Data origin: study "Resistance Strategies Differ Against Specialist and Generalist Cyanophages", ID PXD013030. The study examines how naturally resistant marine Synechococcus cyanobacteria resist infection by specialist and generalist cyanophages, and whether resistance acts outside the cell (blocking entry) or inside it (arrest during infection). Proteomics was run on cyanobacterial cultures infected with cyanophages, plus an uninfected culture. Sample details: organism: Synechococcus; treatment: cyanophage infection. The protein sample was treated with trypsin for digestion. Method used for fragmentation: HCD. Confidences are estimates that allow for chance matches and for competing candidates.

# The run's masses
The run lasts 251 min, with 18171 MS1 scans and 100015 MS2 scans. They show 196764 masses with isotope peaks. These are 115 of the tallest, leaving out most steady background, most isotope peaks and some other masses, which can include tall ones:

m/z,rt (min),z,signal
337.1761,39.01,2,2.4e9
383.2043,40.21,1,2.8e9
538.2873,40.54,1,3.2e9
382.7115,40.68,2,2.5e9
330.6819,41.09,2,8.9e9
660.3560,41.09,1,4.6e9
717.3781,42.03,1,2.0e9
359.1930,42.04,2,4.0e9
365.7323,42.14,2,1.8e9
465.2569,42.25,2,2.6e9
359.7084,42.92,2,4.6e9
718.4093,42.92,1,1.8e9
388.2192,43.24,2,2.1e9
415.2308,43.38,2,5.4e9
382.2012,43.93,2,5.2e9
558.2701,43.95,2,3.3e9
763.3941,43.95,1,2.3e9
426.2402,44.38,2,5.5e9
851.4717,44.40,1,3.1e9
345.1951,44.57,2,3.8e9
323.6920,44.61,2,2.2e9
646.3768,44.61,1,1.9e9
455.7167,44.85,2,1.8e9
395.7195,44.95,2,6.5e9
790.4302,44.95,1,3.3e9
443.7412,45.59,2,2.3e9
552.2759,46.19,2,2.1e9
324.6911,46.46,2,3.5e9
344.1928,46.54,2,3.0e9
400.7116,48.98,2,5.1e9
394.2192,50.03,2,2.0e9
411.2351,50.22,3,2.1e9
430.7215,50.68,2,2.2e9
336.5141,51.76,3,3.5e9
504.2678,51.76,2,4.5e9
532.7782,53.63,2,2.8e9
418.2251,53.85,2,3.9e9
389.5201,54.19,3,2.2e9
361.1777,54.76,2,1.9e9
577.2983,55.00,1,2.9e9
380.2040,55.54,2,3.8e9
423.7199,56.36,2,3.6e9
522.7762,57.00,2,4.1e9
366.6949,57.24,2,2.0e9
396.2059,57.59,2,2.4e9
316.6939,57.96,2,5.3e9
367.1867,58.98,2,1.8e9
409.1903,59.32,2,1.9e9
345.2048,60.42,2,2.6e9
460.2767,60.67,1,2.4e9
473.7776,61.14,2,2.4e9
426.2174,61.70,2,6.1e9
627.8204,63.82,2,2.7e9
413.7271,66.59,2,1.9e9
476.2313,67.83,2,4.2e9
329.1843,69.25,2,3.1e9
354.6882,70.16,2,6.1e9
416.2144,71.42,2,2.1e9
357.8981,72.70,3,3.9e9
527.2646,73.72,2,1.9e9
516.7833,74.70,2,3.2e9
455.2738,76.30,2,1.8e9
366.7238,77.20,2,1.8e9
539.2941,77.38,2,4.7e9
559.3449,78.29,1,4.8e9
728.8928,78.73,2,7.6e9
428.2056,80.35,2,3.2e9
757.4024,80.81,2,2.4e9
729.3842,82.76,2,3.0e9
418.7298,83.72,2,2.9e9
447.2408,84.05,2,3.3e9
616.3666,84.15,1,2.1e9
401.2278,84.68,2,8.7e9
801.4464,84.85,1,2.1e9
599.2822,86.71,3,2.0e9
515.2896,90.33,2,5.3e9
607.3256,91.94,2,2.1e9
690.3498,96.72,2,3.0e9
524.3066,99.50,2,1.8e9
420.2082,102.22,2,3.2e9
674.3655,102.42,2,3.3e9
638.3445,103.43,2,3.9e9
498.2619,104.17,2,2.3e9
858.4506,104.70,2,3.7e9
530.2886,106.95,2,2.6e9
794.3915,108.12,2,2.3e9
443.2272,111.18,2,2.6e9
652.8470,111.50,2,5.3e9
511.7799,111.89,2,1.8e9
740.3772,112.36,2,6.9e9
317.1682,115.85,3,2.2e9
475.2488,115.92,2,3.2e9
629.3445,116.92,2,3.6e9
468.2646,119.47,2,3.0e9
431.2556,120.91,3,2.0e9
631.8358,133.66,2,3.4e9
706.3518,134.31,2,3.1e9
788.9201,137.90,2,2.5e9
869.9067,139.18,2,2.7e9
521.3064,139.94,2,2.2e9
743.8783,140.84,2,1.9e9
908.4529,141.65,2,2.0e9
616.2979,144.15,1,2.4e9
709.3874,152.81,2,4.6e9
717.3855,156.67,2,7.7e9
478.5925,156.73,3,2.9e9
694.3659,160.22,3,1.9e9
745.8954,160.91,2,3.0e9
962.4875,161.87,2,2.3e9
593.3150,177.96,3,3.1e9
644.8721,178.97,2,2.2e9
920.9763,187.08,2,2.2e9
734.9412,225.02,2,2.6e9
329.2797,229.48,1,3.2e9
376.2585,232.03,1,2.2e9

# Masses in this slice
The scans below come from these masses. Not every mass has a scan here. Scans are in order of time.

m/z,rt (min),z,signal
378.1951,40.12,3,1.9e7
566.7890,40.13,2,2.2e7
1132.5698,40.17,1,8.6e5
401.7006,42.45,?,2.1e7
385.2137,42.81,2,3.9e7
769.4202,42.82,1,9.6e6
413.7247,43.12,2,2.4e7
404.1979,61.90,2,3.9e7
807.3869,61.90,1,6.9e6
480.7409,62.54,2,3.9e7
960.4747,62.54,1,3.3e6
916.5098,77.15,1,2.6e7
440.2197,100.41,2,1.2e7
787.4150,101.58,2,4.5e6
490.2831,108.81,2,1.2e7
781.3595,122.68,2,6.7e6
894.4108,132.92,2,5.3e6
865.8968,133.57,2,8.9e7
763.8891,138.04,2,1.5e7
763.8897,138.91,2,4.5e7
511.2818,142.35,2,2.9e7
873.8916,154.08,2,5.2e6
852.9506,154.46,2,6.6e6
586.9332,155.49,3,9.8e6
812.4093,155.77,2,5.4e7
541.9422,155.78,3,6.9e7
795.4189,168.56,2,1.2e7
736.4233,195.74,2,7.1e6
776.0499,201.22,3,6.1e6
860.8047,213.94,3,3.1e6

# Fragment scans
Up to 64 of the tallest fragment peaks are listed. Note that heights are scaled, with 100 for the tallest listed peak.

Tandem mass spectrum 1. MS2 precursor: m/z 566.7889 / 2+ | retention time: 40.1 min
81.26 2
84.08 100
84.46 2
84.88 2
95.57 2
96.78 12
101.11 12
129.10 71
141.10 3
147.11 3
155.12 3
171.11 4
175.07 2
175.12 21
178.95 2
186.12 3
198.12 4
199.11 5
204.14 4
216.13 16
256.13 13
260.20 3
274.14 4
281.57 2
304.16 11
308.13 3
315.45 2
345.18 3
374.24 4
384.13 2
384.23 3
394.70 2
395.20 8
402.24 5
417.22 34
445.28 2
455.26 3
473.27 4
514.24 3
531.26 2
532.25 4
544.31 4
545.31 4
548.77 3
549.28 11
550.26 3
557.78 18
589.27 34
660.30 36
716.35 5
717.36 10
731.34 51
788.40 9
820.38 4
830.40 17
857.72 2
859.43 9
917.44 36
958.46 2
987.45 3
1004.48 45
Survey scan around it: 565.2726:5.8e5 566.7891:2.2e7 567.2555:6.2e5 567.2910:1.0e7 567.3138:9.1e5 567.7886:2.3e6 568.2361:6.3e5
Potential peptides:
- KSSVAAGDGANR, 0.99
Explained peaks:
84.08 imm K-NH3
101.11 a1+
171.11 VA internal
175.07 SS internal
175.12 y1+
198.12 b2-H2O+
199.11 b2-NH3+
216.13 b2+
256.13 SSV-H2O internal
274.14 SSV internal
345.18 SSVA internal
374.24 a4+
384.23 b4-H2O+
402.24 b4+
417.22 y4+
455.26 b5-H2O+
473.27 b5+
514.24 y5-H2O+
532.25 y5+
544.31 b6+
557.78 parent-H2O++
589.27 y6+
660.30 y7+
716.35 b8+
731.34 y8+
830.40 y9+
917.44 y10+
958.46 b11+
987.45 y11-NH3+
1004.48 y11+

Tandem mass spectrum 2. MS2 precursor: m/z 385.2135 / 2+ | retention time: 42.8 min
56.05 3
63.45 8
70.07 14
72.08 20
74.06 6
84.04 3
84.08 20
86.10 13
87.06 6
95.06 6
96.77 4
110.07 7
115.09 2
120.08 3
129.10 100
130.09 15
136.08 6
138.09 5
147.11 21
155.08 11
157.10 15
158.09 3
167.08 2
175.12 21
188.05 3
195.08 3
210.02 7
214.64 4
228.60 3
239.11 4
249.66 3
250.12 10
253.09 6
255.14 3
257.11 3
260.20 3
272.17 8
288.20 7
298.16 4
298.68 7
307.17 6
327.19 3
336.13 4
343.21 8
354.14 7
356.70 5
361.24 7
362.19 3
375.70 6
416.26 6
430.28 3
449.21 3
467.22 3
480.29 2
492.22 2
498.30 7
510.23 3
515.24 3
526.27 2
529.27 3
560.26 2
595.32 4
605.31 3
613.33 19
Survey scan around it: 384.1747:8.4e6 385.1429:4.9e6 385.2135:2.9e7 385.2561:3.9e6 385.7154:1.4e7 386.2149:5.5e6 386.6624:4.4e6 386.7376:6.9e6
Potential peptides:
- GVDHTLK, 0.99
Explained peaks:
72.08 imm V
74.06 imm T
84.08 imm K-NH3
86.10 imm L/I
110.07 imm H
129.10 a2+
130.09 y1-NH3+
147.11 y1+
157.10 b2+
239.11 HT internal
249.66 y4++
253.09 DH internal
260.20 y2+
298.16 y5-H2O++
307.17 y5++
336.13 DHT-H2O internal
354.14 DHT internal
356.70 y6++
361.24 y3+
467.22 DHTL internal
480.29 y4-H2O+
492.22 b5-H2O+
498.30 y4+
510.23 b5+
595.32 y5-H2O+
605.31 b6-H2O+
613.33 y5+

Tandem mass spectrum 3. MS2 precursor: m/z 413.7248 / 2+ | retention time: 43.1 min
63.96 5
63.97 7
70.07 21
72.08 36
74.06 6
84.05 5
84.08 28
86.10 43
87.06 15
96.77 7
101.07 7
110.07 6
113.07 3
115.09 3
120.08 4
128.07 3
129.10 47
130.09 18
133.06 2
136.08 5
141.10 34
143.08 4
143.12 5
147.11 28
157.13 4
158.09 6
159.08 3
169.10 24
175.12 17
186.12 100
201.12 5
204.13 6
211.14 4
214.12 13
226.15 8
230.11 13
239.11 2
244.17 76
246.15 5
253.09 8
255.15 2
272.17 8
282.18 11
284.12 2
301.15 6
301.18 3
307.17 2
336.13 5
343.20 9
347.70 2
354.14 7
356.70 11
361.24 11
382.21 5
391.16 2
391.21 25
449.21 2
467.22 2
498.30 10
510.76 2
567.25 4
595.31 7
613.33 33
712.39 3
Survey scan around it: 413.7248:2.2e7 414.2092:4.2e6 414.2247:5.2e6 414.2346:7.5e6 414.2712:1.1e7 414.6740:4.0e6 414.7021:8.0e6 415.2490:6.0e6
Against scan 2, the neutral mass is about 57.02 Da heavier. Recurring here: that scan's y1+, y3+, y4+, y5+, y5++ and y6++. Moved by the same mass: that scan's b2+ to 214.12, b5+ to 567.25.
Potential peptides:
- (+57.02)-GVDHTLK, 0.85
Explained peaks:
72.08 imm V
74.06 imm T
84.08 imm K-NH3
86.10 imm L/I
87.06 a1+
110.07 imm H
129.10 y1-H2O+
130.09 y1-NH3+
147.11 y1+
186.12 a2+
214.12 b2+
239.11 HT internal
253.09 DH internal
301.15 a3+
307.17 y5++
336.13 DHT-H2O internal
347.70 y6-H2O++
354.14 DHT internal
356.70 y6++
361.24 y3+
467.22 DHTL internal
498.30 y4+
567.25 b5+
595.31 y5-H2O+
613.33 y5+
712.39 y6+

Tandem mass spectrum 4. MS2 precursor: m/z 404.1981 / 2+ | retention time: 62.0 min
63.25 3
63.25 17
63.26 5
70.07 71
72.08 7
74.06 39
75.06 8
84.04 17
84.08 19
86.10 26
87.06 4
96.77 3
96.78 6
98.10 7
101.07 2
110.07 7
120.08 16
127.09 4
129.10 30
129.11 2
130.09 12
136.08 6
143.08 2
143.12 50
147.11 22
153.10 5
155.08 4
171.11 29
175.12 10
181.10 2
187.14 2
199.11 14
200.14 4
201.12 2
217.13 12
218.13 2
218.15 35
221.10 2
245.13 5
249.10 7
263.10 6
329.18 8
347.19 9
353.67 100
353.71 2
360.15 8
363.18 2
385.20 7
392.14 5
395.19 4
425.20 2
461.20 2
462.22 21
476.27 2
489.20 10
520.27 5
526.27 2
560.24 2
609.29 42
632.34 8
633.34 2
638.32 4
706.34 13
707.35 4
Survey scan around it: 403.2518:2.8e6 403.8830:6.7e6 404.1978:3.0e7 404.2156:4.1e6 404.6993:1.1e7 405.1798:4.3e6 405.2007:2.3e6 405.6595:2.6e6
Potential peptides:
- TPFDEAK, 0.99
Explained peaks:
70.07 imm P
74.06 a1+
84.04 imm E-H2O
84.08 imm K-NH3
120.08 imm F
129.10 y1-H2O+
130.09 y1-NH3+
147.11 y1+
171.11 a2+
181.10 b2-H2O+
199.11 b2+
200.14 y2-H2O+
201.12 y2-NH3+
217.13 PF-CO internal
218.15 y2+
245.13 PF internal
263.10 FD internal
329.18 y3-H2O+
347.19 y3+
353.67 y6++
360.15 PFD internal
392.14 FDE internal
395.19 parent-H2O++
461.20 b4+
462.22 y4+
489.20 PFDE internal
560.24 PFDEA internal
609.29 y5+
706.34 y6+

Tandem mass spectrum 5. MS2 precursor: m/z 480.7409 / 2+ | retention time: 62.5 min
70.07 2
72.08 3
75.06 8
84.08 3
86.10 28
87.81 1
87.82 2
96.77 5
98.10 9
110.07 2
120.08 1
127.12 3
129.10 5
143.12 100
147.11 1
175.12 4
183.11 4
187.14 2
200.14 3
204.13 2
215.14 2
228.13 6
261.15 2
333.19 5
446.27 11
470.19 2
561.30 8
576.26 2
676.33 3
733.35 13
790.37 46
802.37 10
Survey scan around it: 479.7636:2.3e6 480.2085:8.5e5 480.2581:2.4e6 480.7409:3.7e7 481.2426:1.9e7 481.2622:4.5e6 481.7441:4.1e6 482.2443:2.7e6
Potential peptides:
- (+57.02)-IGGDDLGTR, 0.85
Explained peaks:
86.10 imm L/I
143.12 a1+
175.12 y1+
200.14 a2+
228.13 b2+
333.19 y3+
446.27 y4+
561.30 y5+
676.33 y6+
733.35 y7+
790.37 y8+

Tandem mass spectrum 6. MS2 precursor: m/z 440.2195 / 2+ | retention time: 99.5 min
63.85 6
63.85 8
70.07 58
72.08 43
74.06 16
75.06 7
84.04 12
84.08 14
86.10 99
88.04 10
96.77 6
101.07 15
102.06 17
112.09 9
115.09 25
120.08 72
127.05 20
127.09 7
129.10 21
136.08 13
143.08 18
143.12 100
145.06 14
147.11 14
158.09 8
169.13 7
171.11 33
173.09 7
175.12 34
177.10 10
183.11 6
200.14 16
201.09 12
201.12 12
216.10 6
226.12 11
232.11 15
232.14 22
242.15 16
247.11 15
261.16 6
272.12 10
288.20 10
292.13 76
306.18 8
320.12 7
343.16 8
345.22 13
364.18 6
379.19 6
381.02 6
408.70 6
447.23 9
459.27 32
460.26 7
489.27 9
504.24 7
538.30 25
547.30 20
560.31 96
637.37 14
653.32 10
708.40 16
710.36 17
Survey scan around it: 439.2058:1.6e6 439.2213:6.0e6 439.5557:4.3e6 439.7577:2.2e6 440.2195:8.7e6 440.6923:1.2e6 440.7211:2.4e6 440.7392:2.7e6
Potential peptides:
- (+57.02)-DFTNLGR, 0.50
- D(+57.02)FTNLGR, 0.15
Explained peaks, assuming the first:
74.06 imm T
86.10 imm L/I
88.04 imm D
112.09 imm R-NH3
120.08 imm F
145.06 a1+
158.09 y1-NH3+
175.12 y1+
232.14 y2+
292.13 a2+
320.12 b2+
345.22 y3+
459.27 y4+
560.31 y5+

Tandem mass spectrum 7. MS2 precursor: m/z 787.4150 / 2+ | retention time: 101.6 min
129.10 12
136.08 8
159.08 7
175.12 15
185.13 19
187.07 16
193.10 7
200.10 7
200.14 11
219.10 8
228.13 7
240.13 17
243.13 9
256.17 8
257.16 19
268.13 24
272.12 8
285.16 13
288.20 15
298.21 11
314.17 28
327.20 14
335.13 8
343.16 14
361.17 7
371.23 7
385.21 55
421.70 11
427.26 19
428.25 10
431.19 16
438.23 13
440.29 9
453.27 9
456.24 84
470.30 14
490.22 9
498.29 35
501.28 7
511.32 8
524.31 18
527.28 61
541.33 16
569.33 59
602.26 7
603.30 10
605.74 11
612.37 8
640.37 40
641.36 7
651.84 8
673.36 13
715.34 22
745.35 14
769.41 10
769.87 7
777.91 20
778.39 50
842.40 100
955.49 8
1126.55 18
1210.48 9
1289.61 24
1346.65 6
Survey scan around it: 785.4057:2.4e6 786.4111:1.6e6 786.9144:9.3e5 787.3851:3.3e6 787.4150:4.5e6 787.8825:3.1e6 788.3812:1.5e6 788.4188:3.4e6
Potential peptides: no peptide assigned

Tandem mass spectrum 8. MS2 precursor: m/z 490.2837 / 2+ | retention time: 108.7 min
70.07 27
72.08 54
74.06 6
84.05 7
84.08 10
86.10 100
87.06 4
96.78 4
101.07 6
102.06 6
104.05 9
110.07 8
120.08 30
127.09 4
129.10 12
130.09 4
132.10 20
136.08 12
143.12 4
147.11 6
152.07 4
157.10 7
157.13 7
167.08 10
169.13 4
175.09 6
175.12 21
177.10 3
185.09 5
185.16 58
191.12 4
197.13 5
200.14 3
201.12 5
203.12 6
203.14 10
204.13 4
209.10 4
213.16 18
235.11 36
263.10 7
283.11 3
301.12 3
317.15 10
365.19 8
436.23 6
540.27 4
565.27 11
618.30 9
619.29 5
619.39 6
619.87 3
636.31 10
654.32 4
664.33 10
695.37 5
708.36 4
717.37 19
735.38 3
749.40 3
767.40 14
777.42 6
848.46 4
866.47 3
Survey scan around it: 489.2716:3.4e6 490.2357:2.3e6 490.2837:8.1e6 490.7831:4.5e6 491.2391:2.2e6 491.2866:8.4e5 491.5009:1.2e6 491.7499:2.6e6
Potential peptides:
- LVINHAEAL, 0.99
Explained peaks:
72.08 imm V
84.05 imm E-H2O
86.10 imm L/I
87.06 imm N
102.06 imm E
110.07 imm H
132.10 y1+
185.16 a2+
203.14 y2+
209.10 HA internal
213.16 b2+
365.19 INH internal
436.23 INHA internal
540.27 y5+
636.31 y6-H2O+
654.32 y6+
749.40 y7-H2O+
767.40 y7+
777.42 b7+
848.46 b8+
866.47 y8+

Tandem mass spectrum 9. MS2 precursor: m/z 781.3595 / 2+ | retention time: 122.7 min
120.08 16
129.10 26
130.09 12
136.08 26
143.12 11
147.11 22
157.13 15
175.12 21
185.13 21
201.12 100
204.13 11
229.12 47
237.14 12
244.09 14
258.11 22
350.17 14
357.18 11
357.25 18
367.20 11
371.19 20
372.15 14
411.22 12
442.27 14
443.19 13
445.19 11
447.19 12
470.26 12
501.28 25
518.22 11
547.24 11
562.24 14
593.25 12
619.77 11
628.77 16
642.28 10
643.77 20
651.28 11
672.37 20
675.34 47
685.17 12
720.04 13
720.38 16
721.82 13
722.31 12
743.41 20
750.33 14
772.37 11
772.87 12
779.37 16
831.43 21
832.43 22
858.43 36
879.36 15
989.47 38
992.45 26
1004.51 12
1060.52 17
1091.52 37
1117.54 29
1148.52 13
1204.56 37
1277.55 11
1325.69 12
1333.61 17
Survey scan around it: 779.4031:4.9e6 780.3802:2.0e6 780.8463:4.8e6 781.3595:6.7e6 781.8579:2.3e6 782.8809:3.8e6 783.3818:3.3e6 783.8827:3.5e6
Potential peptides:
- DIESGAMDASNNPLK, 0.99
Explained peaks:
129.10 y1-H2O+
130.09 y1-NH3+
147.11 y1+
201.12 a2+
229.12 b2+
357.25 y3+
445.19 b4+
672.37 y6+
743.41 y7+
772.37 parent-H2O++
772.87 parent-H2O++ isotope
858.43 y8+
989.47 y9+
1060.52 y10+
1117.54 y11+
1204.56 y12+
1333.61 y13+

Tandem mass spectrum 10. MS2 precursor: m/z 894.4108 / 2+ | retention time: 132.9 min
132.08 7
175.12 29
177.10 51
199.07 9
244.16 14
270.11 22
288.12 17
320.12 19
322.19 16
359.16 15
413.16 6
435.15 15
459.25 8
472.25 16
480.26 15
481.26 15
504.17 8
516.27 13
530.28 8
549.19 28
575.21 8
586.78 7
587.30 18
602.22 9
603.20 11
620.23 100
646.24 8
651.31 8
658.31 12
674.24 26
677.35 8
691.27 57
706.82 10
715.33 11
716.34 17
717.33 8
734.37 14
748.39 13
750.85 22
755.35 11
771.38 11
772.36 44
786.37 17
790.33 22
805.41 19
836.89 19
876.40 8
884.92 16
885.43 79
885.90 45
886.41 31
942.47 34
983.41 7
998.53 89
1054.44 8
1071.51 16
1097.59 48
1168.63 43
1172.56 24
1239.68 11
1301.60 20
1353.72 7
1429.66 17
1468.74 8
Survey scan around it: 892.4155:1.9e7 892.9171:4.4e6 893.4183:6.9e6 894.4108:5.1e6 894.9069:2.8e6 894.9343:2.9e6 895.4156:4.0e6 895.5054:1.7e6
Potential peptides:
- DTAAQETEHAFAH(+57.02)FR, 0.70
Explained peaks:
175.12 y1+
199.07 b2-H2O+
270.11 b3-H2O+
288.12 b3+
322.19 y2+
359.16 b4+
516.27 y3+
586.78 y9++
651.31 y10++
706.82 y11-NH3++
715.33 y11++
734.37 y5+
750.85 y12++
786.37 y13++
805.41 y6+
836.89 y14++
885.90 parent-NH3++
942.47 y7+
983.41 b9+
1054.44 b10+
1071.51 y8+
1172.56 y9+
1301.60 y10+
1429.66 y11+

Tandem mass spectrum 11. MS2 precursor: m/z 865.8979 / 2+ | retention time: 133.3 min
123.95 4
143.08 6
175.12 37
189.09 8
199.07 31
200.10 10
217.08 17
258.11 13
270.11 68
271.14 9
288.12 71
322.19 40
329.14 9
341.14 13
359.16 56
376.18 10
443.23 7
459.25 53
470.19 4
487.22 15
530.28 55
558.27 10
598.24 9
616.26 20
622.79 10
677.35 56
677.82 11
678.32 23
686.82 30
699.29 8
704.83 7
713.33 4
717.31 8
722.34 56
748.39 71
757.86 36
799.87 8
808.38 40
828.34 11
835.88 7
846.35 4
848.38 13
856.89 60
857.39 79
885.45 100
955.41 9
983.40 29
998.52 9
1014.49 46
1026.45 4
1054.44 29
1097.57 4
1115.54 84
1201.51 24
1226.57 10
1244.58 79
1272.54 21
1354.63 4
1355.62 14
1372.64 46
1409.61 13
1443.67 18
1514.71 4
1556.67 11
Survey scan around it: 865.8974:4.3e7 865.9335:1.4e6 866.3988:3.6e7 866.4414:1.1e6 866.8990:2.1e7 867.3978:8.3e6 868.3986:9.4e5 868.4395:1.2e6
Potential peptides:
- DTAAQETEHAFAHFR, 0.99
Explained peaks:
143.08 AA internal
175.12 y1+
189.09 a2+
199.07 b2-H2O+
200.10 AQ internal
217.08 b2+
258.11 QE internal
270.11 b3-H2O+
271.14 AAQ internal
288.12 b3+
322.19 y2+
329.14 AQE internal
341.14 b4-H2O+
359.16 b4+
443.23 y7++
459.25 y3+
470.19 b5-NH3+
487.22 b5+
530.28 y4+
558.27 y9++
598.24 b6-H2O+
616.26 b6+
622.79 y10++
677.35 y5+
677.82 y11-H2O++
686.82 y11++
699.29 b7-H2O+
713.33 y12-H2O++
717.31 b7+
722.34 y12++
748.39 y6+
757.86 y13++
799.87 y14-NH3++
808.38 y14++
828.34 b8-H2O+
846.35 b8+
856.89 parent-H2O++
857.39 parent-NH3++
885.45 y7+
955.41 a9+
983.40 b9+
1014.49 y8+
1026.45 a10+
1054.44 b10+
1115.54 y9+
1201.51 b11+
1226.57 y10-H2O+
1244.58 y10+
1272.54 b12+
1354.63 y11-H2O+
1355.62 y11-NH3+
1372.64 y11+
1409.61 b13+
1443.67 y12+
1514.71 y13+
1556.67 b14+

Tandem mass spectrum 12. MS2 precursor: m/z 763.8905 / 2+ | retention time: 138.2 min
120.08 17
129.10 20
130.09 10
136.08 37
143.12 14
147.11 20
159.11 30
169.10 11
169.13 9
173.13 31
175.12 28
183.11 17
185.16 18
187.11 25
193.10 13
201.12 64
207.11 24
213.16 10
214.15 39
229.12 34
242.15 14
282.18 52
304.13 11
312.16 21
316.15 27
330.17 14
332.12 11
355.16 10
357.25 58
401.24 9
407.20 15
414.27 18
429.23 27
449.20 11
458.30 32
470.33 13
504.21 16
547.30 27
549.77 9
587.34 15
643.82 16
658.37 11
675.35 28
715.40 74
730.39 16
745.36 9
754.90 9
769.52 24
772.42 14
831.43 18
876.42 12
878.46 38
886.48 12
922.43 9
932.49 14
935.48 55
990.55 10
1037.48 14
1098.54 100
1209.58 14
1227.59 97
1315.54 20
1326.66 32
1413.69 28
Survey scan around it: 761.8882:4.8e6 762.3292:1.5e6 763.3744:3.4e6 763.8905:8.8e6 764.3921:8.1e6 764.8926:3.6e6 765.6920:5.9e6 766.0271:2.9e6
Potential peptides: unidentified

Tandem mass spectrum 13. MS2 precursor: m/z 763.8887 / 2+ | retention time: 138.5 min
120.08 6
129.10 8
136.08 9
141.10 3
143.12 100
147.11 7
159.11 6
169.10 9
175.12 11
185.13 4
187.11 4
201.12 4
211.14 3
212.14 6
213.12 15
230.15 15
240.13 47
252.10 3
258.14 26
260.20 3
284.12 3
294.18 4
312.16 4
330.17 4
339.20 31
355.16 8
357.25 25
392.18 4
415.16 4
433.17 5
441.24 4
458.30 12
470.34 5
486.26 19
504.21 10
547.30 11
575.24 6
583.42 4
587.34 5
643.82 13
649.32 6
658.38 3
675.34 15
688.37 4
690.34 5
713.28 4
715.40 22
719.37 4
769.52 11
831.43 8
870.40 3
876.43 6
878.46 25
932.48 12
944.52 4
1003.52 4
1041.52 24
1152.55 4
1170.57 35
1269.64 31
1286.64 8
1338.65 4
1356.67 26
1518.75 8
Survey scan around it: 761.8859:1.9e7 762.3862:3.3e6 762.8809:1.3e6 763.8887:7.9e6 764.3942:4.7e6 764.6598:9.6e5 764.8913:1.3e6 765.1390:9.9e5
Potential peptides:
- (+57.02)-ISVEYYGAETPLK, 0.85
Explained peaks:
129.10 y1-H2O+
136.08 imm Y
143.12 a1+
147.11 y1+
159.11 SV-CO internal
169.10 SV-H2O internal
187.11 SV internal
211.14 PL internal
230.15 a2+
240.13 b2-H2O+
258.14 b2+
260.20 y2+
339.20 b3-H2O+
357.25 y3+
392.18 VEY internal
441.24 ETPL internal
458.30 y4+
486.26 b4+
587.34 y5+
649.32 b5+
715.40 y7+
878.46 y8+
1041.52 y9+
1152.55 y10-H2O+
1170.57 y10+
1269.64 y11+
1338.65 y12-H2O+
1356.67 y12+

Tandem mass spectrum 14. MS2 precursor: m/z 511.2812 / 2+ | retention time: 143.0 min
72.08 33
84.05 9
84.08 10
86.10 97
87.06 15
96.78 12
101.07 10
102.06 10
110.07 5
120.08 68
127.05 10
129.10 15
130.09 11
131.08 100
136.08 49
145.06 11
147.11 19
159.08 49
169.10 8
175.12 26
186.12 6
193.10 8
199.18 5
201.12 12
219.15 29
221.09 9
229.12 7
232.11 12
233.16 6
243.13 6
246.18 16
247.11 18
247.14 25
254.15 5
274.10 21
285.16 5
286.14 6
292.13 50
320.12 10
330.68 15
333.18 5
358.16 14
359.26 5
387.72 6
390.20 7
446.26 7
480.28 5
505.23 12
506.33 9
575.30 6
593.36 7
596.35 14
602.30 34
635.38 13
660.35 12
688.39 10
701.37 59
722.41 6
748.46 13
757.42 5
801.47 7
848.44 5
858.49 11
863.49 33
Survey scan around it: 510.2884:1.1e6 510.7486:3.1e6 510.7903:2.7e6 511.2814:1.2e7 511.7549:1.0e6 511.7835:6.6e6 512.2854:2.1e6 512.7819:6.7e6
Potential peptides:
- SADLEFIVK, 0.99
Explained peaks:
72.08 imm V
84.05 imm E-H2O
84.08 imm K-NH3
86.10 imm L/I
102.06 imm E
120.08 imm F
129.10 y1-H2O+
130.09 y1-NH3+
131.08 a2+
147.11 y1+
159.08 b2+
201.12 DL-CO internal
229.12 DL internal
243.13 LE internal
246.18 y2+
274.10 b3+
358.16 DLE internal
359.26 y3+
390.20 LEF internal
505.23 DLEF internal
506.33 y4+
635.38 y5+
748.46 y6+
863.49 y7+

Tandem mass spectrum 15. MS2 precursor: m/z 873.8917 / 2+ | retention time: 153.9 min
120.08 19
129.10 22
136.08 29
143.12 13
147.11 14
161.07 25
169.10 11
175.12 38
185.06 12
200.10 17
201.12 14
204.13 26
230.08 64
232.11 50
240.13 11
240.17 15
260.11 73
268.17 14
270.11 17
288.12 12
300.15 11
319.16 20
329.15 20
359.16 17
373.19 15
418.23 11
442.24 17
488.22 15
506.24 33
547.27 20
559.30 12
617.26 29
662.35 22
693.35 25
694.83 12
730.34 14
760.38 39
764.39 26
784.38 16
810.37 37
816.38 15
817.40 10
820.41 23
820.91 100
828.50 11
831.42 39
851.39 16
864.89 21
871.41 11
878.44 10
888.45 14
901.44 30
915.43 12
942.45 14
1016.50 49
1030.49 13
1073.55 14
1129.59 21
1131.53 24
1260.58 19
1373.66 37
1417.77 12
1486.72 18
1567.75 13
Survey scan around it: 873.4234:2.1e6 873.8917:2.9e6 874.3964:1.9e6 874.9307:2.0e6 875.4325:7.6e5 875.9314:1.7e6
Relative to scan 11, the neutral mass is about 15.99 Da heavier. Recurring here: scan 11's b3+, b4+ and y1+. Shifted by that mass: scan 11's y5+ to 693.35, y6+ to 764.39, y7+ to 901.44, y8+ to 1030.49, y9+ to 1131.53.
Potential peptides:
- DTAAQETEHAFAH(+15.99)FR, 0.70
Explained peaks:
120.08 imm F
175.12 y1+
270.11 b3-H2O+
288.12 b3+
329.15 AQE internal
359.16 b4+
693.35 y5+
694.83 y11++
730.34 y12++
764.39 y6+
816.38 y14++
864.89 parent-H2O++
901.44 y7+
1030.49 y8+
1131.53 y9+
1260.58 y10+

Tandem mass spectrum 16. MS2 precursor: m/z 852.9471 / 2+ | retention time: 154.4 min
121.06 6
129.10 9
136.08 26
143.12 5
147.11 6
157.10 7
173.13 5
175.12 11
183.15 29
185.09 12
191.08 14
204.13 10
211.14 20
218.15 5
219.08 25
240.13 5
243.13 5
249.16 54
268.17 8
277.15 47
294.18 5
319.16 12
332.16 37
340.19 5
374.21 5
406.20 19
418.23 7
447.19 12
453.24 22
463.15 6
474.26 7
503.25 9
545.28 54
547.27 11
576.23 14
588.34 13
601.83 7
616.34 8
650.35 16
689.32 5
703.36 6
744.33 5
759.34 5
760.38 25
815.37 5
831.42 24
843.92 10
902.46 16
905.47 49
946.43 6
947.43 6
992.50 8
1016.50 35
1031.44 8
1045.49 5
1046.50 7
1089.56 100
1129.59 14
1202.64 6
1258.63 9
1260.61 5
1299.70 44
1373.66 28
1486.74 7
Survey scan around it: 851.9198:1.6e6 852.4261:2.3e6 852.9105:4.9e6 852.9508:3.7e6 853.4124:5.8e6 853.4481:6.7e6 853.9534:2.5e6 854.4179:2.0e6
Potential peptides:
- YLEPLPSPGYGAELAK, 0.99
Explained peaks:
129.10 y1-H2O+
136.08 imm Y
147.11 y1+
157.10 PS-CO internal
183.15 PL-CO internal
185.09 PS internal
211.14 PL internal
218.15 y2+
243.13 LE internal
249.16 a2+
277.15 b2+
340.19 LEP internal
406.20 b3+
453.24 y9++
503.25 b4+
545.28 y11++
588.34 y6+
601.83 y12++
616.34 b5+
650.35 y13++
905.47 y9+
992.50 y10+
1089.56 y11+
1202.64 y12+
1299.70 y13+
Probable second peptide in the scan: M(+15.99)AIDEINAAGGVEVDGK, charge 2, m/z 852.91; its peaks: y2+ 204.13, b2+ 219.08, y3+ 319.16, b3+ 332.16, y4+ 418.23, b4+ 447.19, y5+ 547.27, b5+ 576.23, b6+ 689.32, y7+ 703.36, y8+ 760.38, y9+ 831.42, y10+ 902.46, y11+ 1016.50, y12+ 1129.59, y13+ 1258.63, y14+ 1373.66, y15+ 1486.74

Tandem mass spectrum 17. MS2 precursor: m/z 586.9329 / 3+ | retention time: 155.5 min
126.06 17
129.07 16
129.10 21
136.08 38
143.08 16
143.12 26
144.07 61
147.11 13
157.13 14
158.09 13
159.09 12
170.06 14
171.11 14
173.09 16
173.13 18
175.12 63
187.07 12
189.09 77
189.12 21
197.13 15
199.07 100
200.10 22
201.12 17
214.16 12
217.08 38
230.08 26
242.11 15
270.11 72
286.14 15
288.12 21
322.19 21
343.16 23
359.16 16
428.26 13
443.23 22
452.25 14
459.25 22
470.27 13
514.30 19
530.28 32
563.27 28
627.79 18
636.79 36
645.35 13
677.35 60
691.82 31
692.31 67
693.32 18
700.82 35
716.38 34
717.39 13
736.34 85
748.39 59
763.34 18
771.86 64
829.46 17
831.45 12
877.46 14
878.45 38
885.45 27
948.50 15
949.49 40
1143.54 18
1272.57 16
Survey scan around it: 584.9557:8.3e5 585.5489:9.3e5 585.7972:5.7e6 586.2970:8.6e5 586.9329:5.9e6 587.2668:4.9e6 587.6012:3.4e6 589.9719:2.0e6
Compared with scan 11, this peptide measures about 28.00 Da heavier. Shared peaks include that scan's y1+, y2+, y3+, y4+, y5+, y6+, y7+ and y7++. Moved by the same mass, divided by the ion's charge: scan 11's y9+ to 1143.54, y10+ to 1272.57, y10++ to 636.79, y11++ to 700.82, y12++ to 736.34.
Potential peptides:
- DTAAQET(+27.99)EHAFAHFR, 0.85
Explained peaks:
143.08 AA internal
158.09 y1-NH3+
173.09 TA internal
175.12 y1+
189.09 a2+
199.07 b2-H2O+
200.10 AQ internal
217.08 b2+
270.11 b3-H2O+
288.12 b3+
322.19 y2+
359.16 b4+
443.23 y7++
459.25 y3+
530.28 y4+
563.27 y9-H2O++
627.79 y10-H2O++
636.79 y10++
677.35 y5+
691.82 y11-H2O++
692.31 y11-NH3++
700.82 y11++
736.34 y12++
748.39 y6+
763.34 y13-NH3++
771.86 y13++
885.45 y7+
1143.54 y9+
1272.57 y10+

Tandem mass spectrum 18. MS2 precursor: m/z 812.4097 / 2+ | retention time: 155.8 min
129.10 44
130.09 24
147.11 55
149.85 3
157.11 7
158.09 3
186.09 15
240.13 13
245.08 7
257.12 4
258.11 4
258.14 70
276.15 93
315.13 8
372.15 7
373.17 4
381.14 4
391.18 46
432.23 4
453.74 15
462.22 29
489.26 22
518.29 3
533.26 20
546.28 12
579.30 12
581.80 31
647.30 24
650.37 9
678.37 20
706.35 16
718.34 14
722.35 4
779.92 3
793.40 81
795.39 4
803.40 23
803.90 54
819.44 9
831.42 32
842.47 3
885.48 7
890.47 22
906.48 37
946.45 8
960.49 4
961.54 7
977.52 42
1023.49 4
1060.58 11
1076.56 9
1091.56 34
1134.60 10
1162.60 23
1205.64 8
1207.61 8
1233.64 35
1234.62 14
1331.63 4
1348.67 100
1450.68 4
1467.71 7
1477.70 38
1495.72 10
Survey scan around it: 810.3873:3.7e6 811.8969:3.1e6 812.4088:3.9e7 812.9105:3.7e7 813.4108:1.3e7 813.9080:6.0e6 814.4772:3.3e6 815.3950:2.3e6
Potential peptides:
- RGFAFVDLANAADEK, 0.99
Explained peaks:
129.10 y1-H2O+
130.09 y1-NH3+
147.11 y1+
245.08 DE internal
257.12 ANA internal
258.11 AAD internal
258.14 y2-H2O+
276.15 y2+
372.15 NAAD internal
373.17 y3-H2O+
391.18 y3+
432.23 b4+
453.74 b8++
462.22 y4+
489.26 b9++
533.26 y5+
546.28 b10++
579.30 b5+
581.80 b11++
647.30 y6+
650.37 a6+
678.37 b6+
718.34 y7+
793.40 b7+
803.40 parent-H2O++
803.90 parent-NH3++
831.42 y8+
906.48 b8+
946.45 y9+
960.49 b9-NH3+
977.52 b9+
1091.56 b10+
1134.60 a11+
1162.60 b11+
1205.64 a12+
1233.64 b12+
1331.63 b13-NH3+
1348.67 b13+
1450.68 y14-NH3+
1467.71 y14+
1477.70 b14+
Probable second peptide in the scan: ANETM(+15.99)GIALGMIETR, charge 2, m/z 811.90; its peaks: b2+ 186.09, b3+ 315.13, y4+ 518.29, y6+ 706.35, y7+ 819.44, y8+ 890.47, y10+ 1060.58, y11+ 1207.61

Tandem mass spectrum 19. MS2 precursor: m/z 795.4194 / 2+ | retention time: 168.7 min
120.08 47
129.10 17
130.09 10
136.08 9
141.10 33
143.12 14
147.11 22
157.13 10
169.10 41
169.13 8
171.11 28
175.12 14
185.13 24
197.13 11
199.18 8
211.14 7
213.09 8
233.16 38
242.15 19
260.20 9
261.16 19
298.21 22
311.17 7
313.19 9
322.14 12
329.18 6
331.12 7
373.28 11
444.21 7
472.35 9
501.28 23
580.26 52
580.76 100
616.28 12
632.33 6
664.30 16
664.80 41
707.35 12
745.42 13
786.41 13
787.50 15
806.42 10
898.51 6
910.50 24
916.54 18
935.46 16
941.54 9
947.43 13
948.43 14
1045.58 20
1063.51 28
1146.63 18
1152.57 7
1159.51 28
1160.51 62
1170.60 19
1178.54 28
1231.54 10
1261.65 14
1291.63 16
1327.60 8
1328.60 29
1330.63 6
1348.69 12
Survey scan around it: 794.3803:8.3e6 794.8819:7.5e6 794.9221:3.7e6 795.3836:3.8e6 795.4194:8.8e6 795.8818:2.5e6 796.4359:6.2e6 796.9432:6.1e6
Potential peptides:
- LGASDTEESLDVLIK, 0.99
Explained peaks:
129.10 y1-H2O+
130.09 y1-NH3+
143.12 a2+
147.11 y1+
171.11 b2+
242.15 b3+
260.20 y2+
311.17 b4-H2O+
329.18 b4+
331.12 GASD internal
373.28 y3+
444.21 b5+
472.35 y4+
786.41 parent-H2O++
787.50 y7+
916.54 y8+
1045.58 y9+
1146.63 y10+
1261.65 y11+
1330.63 b13+
1348.69 y12+

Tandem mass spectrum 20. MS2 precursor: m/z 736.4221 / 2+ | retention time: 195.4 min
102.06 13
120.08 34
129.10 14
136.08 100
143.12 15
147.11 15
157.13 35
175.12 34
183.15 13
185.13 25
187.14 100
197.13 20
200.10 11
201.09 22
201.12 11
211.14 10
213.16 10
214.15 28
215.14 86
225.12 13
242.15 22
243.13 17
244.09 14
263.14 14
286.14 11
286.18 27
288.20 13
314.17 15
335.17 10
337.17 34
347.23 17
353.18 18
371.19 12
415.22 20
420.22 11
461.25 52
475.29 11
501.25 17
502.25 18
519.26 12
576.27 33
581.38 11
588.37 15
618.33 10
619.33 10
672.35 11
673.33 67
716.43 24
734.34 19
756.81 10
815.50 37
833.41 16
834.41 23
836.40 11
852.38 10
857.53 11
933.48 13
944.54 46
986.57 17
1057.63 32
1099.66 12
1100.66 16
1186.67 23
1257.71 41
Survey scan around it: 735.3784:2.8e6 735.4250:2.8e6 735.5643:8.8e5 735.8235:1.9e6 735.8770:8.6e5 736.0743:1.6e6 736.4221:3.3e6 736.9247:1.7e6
Potential peptides:
- TLAELEVQLQSLK, 0.99
Explained peaks:
102.06 imm E
129.10 y1-H2O+
147.11 y1+
187.14 a2+
197.13 b2-H2O+
215.14 b2+
286.18 b3+
314.17 LAE internal
347.23 y3+
415.22 b4+
475.29 y4+
588.37 y5+
716.43 y6+
815.50 y7+
944.54 y8+
1057.63 y9+
1186.67 y10+
1257.71 y11+

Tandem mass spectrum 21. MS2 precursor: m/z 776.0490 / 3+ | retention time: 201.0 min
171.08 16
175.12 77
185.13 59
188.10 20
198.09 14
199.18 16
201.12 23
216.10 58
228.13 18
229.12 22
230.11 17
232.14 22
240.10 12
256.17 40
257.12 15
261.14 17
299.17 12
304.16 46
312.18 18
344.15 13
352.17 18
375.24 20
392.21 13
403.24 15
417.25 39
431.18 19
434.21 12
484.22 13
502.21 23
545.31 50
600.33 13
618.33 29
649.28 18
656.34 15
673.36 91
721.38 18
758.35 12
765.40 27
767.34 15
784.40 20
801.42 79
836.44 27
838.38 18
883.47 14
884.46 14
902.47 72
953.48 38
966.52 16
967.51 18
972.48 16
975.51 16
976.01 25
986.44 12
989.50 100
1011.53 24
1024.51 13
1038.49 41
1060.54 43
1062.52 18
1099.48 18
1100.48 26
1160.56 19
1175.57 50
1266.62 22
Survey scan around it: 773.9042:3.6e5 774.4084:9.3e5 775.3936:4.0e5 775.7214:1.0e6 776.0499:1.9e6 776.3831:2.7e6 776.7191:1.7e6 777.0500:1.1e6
Potential peptides:
- LAAFSQFASDLDASTQQQLER, 0.99
Explained peaks:
175.12 y1+
185.13 b2+
188.10 SQ-CO internal
198.09 SQ-H2O internal
201.12 DL-CO internal
216.10 SQ internal
229.12 DL internal
230.11 TQ internal
256.17 b3+
257.12 QQ internal
304.16 y2+
344.15 DLD internal
375.24 a4+
392.21 y6-H2O++
403.24 b4+
417.25 y3+
431.18 SDLD internal
434.21 AFSQ internal
545.31 y4+
618.33 b6+
656.34 y5-NH3+
673.36 y5+
765.40 b7+
784.40 y6-NH3+
801.42 y6+
836.44 b8+
884.46 y7-H2O+
902.47 y7+
972.48 y8-NH3+
989.50 y8+
1038.49 b10+
1060.54 y9+
1175.57 y10+

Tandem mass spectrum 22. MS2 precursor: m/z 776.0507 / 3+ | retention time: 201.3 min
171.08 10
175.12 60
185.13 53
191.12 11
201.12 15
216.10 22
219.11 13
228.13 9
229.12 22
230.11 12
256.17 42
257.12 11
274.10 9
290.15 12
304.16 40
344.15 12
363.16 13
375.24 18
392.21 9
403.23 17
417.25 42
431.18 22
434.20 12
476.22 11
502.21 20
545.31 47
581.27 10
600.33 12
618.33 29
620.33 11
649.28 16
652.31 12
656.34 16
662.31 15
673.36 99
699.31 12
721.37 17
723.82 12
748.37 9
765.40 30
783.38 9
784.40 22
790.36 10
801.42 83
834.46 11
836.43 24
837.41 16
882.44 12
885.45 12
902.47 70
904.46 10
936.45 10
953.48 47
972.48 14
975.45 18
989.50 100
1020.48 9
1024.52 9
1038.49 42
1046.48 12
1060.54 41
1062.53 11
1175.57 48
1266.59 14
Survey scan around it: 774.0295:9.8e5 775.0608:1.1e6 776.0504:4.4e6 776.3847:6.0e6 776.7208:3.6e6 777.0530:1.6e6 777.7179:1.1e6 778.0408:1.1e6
Same precursor as scan 21 and at about the same time. Recurring here: scan 21's y3+, y4+, y5+, y6+, y7+, y8+, y9+ and y10+.
Potential peptides:
- LAAFSQFASDLDASTQQQLER, 0.99
Explained peaks:
175.12 y1+
185.13 b2+
191.12 AF-CO internal
201.12 DL-CO internal
216.10 SQ internal
219.11 AF internal
229.12 DL internal
230.11 TQ internal
256.17 b3+
257.12 QQ internal
274.10 ASD internal
290.15 AAF internal
304.16 y2+
344.15 DLD internal
363.16 FSQ internal
375.24 a4+
392.21 y6-H2O++
403.23 b4+
417.25 y3+
431.18 SDLD internal
434.20 AFSQ internal
545.31 y4+
618.33 b6+
656.34 y5-NH3+
673.36 y5+
765.40 b7+
784.40 y6-NH3+
801.42 y6+
836.43 b8+
885.45 y7-NH3+
902.47 y7+
972.48 y8-NH3+
989.50 y8+
1020.48 b10-H2O+
1038.49 b10+
1060.54 y9+
1175.57 y10+
1266.59 b12+

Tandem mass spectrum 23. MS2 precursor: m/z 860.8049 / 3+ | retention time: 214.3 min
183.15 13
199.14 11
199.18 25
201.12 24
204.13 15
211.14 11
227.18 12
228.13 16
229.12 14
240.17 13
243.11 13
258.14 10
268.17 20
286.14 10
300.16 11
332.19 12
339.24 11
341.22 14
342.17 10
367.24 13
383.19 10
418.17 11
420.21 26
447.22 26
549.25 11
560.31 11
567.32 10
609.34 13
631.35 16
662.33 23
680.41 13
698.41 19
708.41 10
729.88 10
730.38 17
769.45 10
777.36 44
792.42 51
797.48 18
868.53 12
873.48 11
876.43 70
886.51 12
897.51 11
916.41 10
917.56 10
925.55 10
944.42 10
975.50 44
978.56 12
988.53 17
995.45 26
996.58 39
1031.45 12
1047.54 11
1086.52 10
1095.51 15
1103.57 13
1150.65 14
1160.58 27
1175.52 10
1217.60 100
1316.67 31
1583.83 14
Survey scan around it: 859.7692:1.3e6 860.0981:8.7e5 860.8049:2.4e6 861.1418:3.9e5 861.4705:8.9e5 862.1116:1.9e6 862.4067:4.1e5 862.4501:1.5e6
Potential peptides:
- VVGELSLVAGAPGLVGGQVVDLESEGK with an M+1 precursor, 0.99
Explained peaks:
199.14 b2+
201.12 LS internal
204.13 y2+
228.13 QV internal
229.12 DL internal
243.11 GGQ internal
268.17 PGL internal
286.14 VGE internal
300.16 GEL internal
341.22 LVAG internal
367.24 PGLV internal
420.21 y4+
549.25 y5+
567.32 b6-H2O+
662.33 y6+
680.41 b7-H2O+
698.41 b7+
777.36 y7+
792.42 y16++
797.48 b8+
876.43 y8+
925.55 b10+
975.50 y9+
978.56 b11-H2O+
996.58 b11+
1086.52 y10-NH3+
1103.57 y10+
1150.65 b13+
1160.58 y11+
1217.60 y12+
1316.67 y13+
1583.83 y16+

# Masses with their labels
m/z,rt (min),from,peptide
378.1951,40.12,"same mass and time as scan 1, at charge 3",KSSVAAGDGANR
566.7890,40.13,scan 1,KSSVAAGDGANR
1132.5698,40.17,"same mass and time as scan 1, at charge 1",KSSVAAGDGANR
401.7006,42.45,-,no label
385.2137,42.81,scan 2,GVDHTLK
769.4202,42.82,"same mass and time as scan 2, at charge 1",GVDHTLK
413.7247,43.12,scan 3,(+57.02)-GVDHTLK
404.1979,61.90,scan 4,TPFDEAK
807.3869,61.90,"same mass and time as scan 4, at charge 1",TPFDEAK
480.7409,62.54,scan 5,(+57.02)-IGGDDLGTR
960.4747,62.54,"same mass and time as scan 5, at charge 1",(+57.02)-IGGDDLGTR
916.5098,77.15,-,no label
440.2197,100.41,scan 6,(+57.02)-DFTNLGR (uncertain)
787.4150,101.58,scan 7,no label
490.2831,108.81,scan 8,LVINHAEAL
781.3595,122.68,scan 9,DIESGAMDASNNPLK
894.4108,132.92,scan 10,DTAAQETEHAFAH(+57.02)FR (uncertain)
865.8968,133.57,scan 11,DTAAQETEHAFAHFR
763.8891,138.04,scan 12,no label
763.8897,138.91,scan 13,(+57.02)-ISVEYYGAETPLK
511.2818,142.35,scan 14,SADLEFIVK
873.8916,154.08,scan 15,DTAAQETEHAFAH(+15.99)FR (uncertain)
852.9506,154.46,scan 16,YLEPLPSPGYGAELAK
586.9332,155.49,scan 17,DTAAQET(+27.99)EHAFAHFR
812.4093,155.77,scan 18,RGFAFVDLANAADEK
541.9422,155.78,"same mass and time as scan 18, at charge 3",RGFAFVDLANAADEK
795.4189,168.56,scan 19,LGASDTEESLDVLIK
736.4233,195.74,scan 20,TLAELEVQLQSLK
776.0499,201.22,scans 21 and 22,LAAFSQFASDLDASTQQQLER
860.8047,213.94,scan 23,VVGELSLVAGAPGLVGGQVVDLESEGK with an M+1 precursor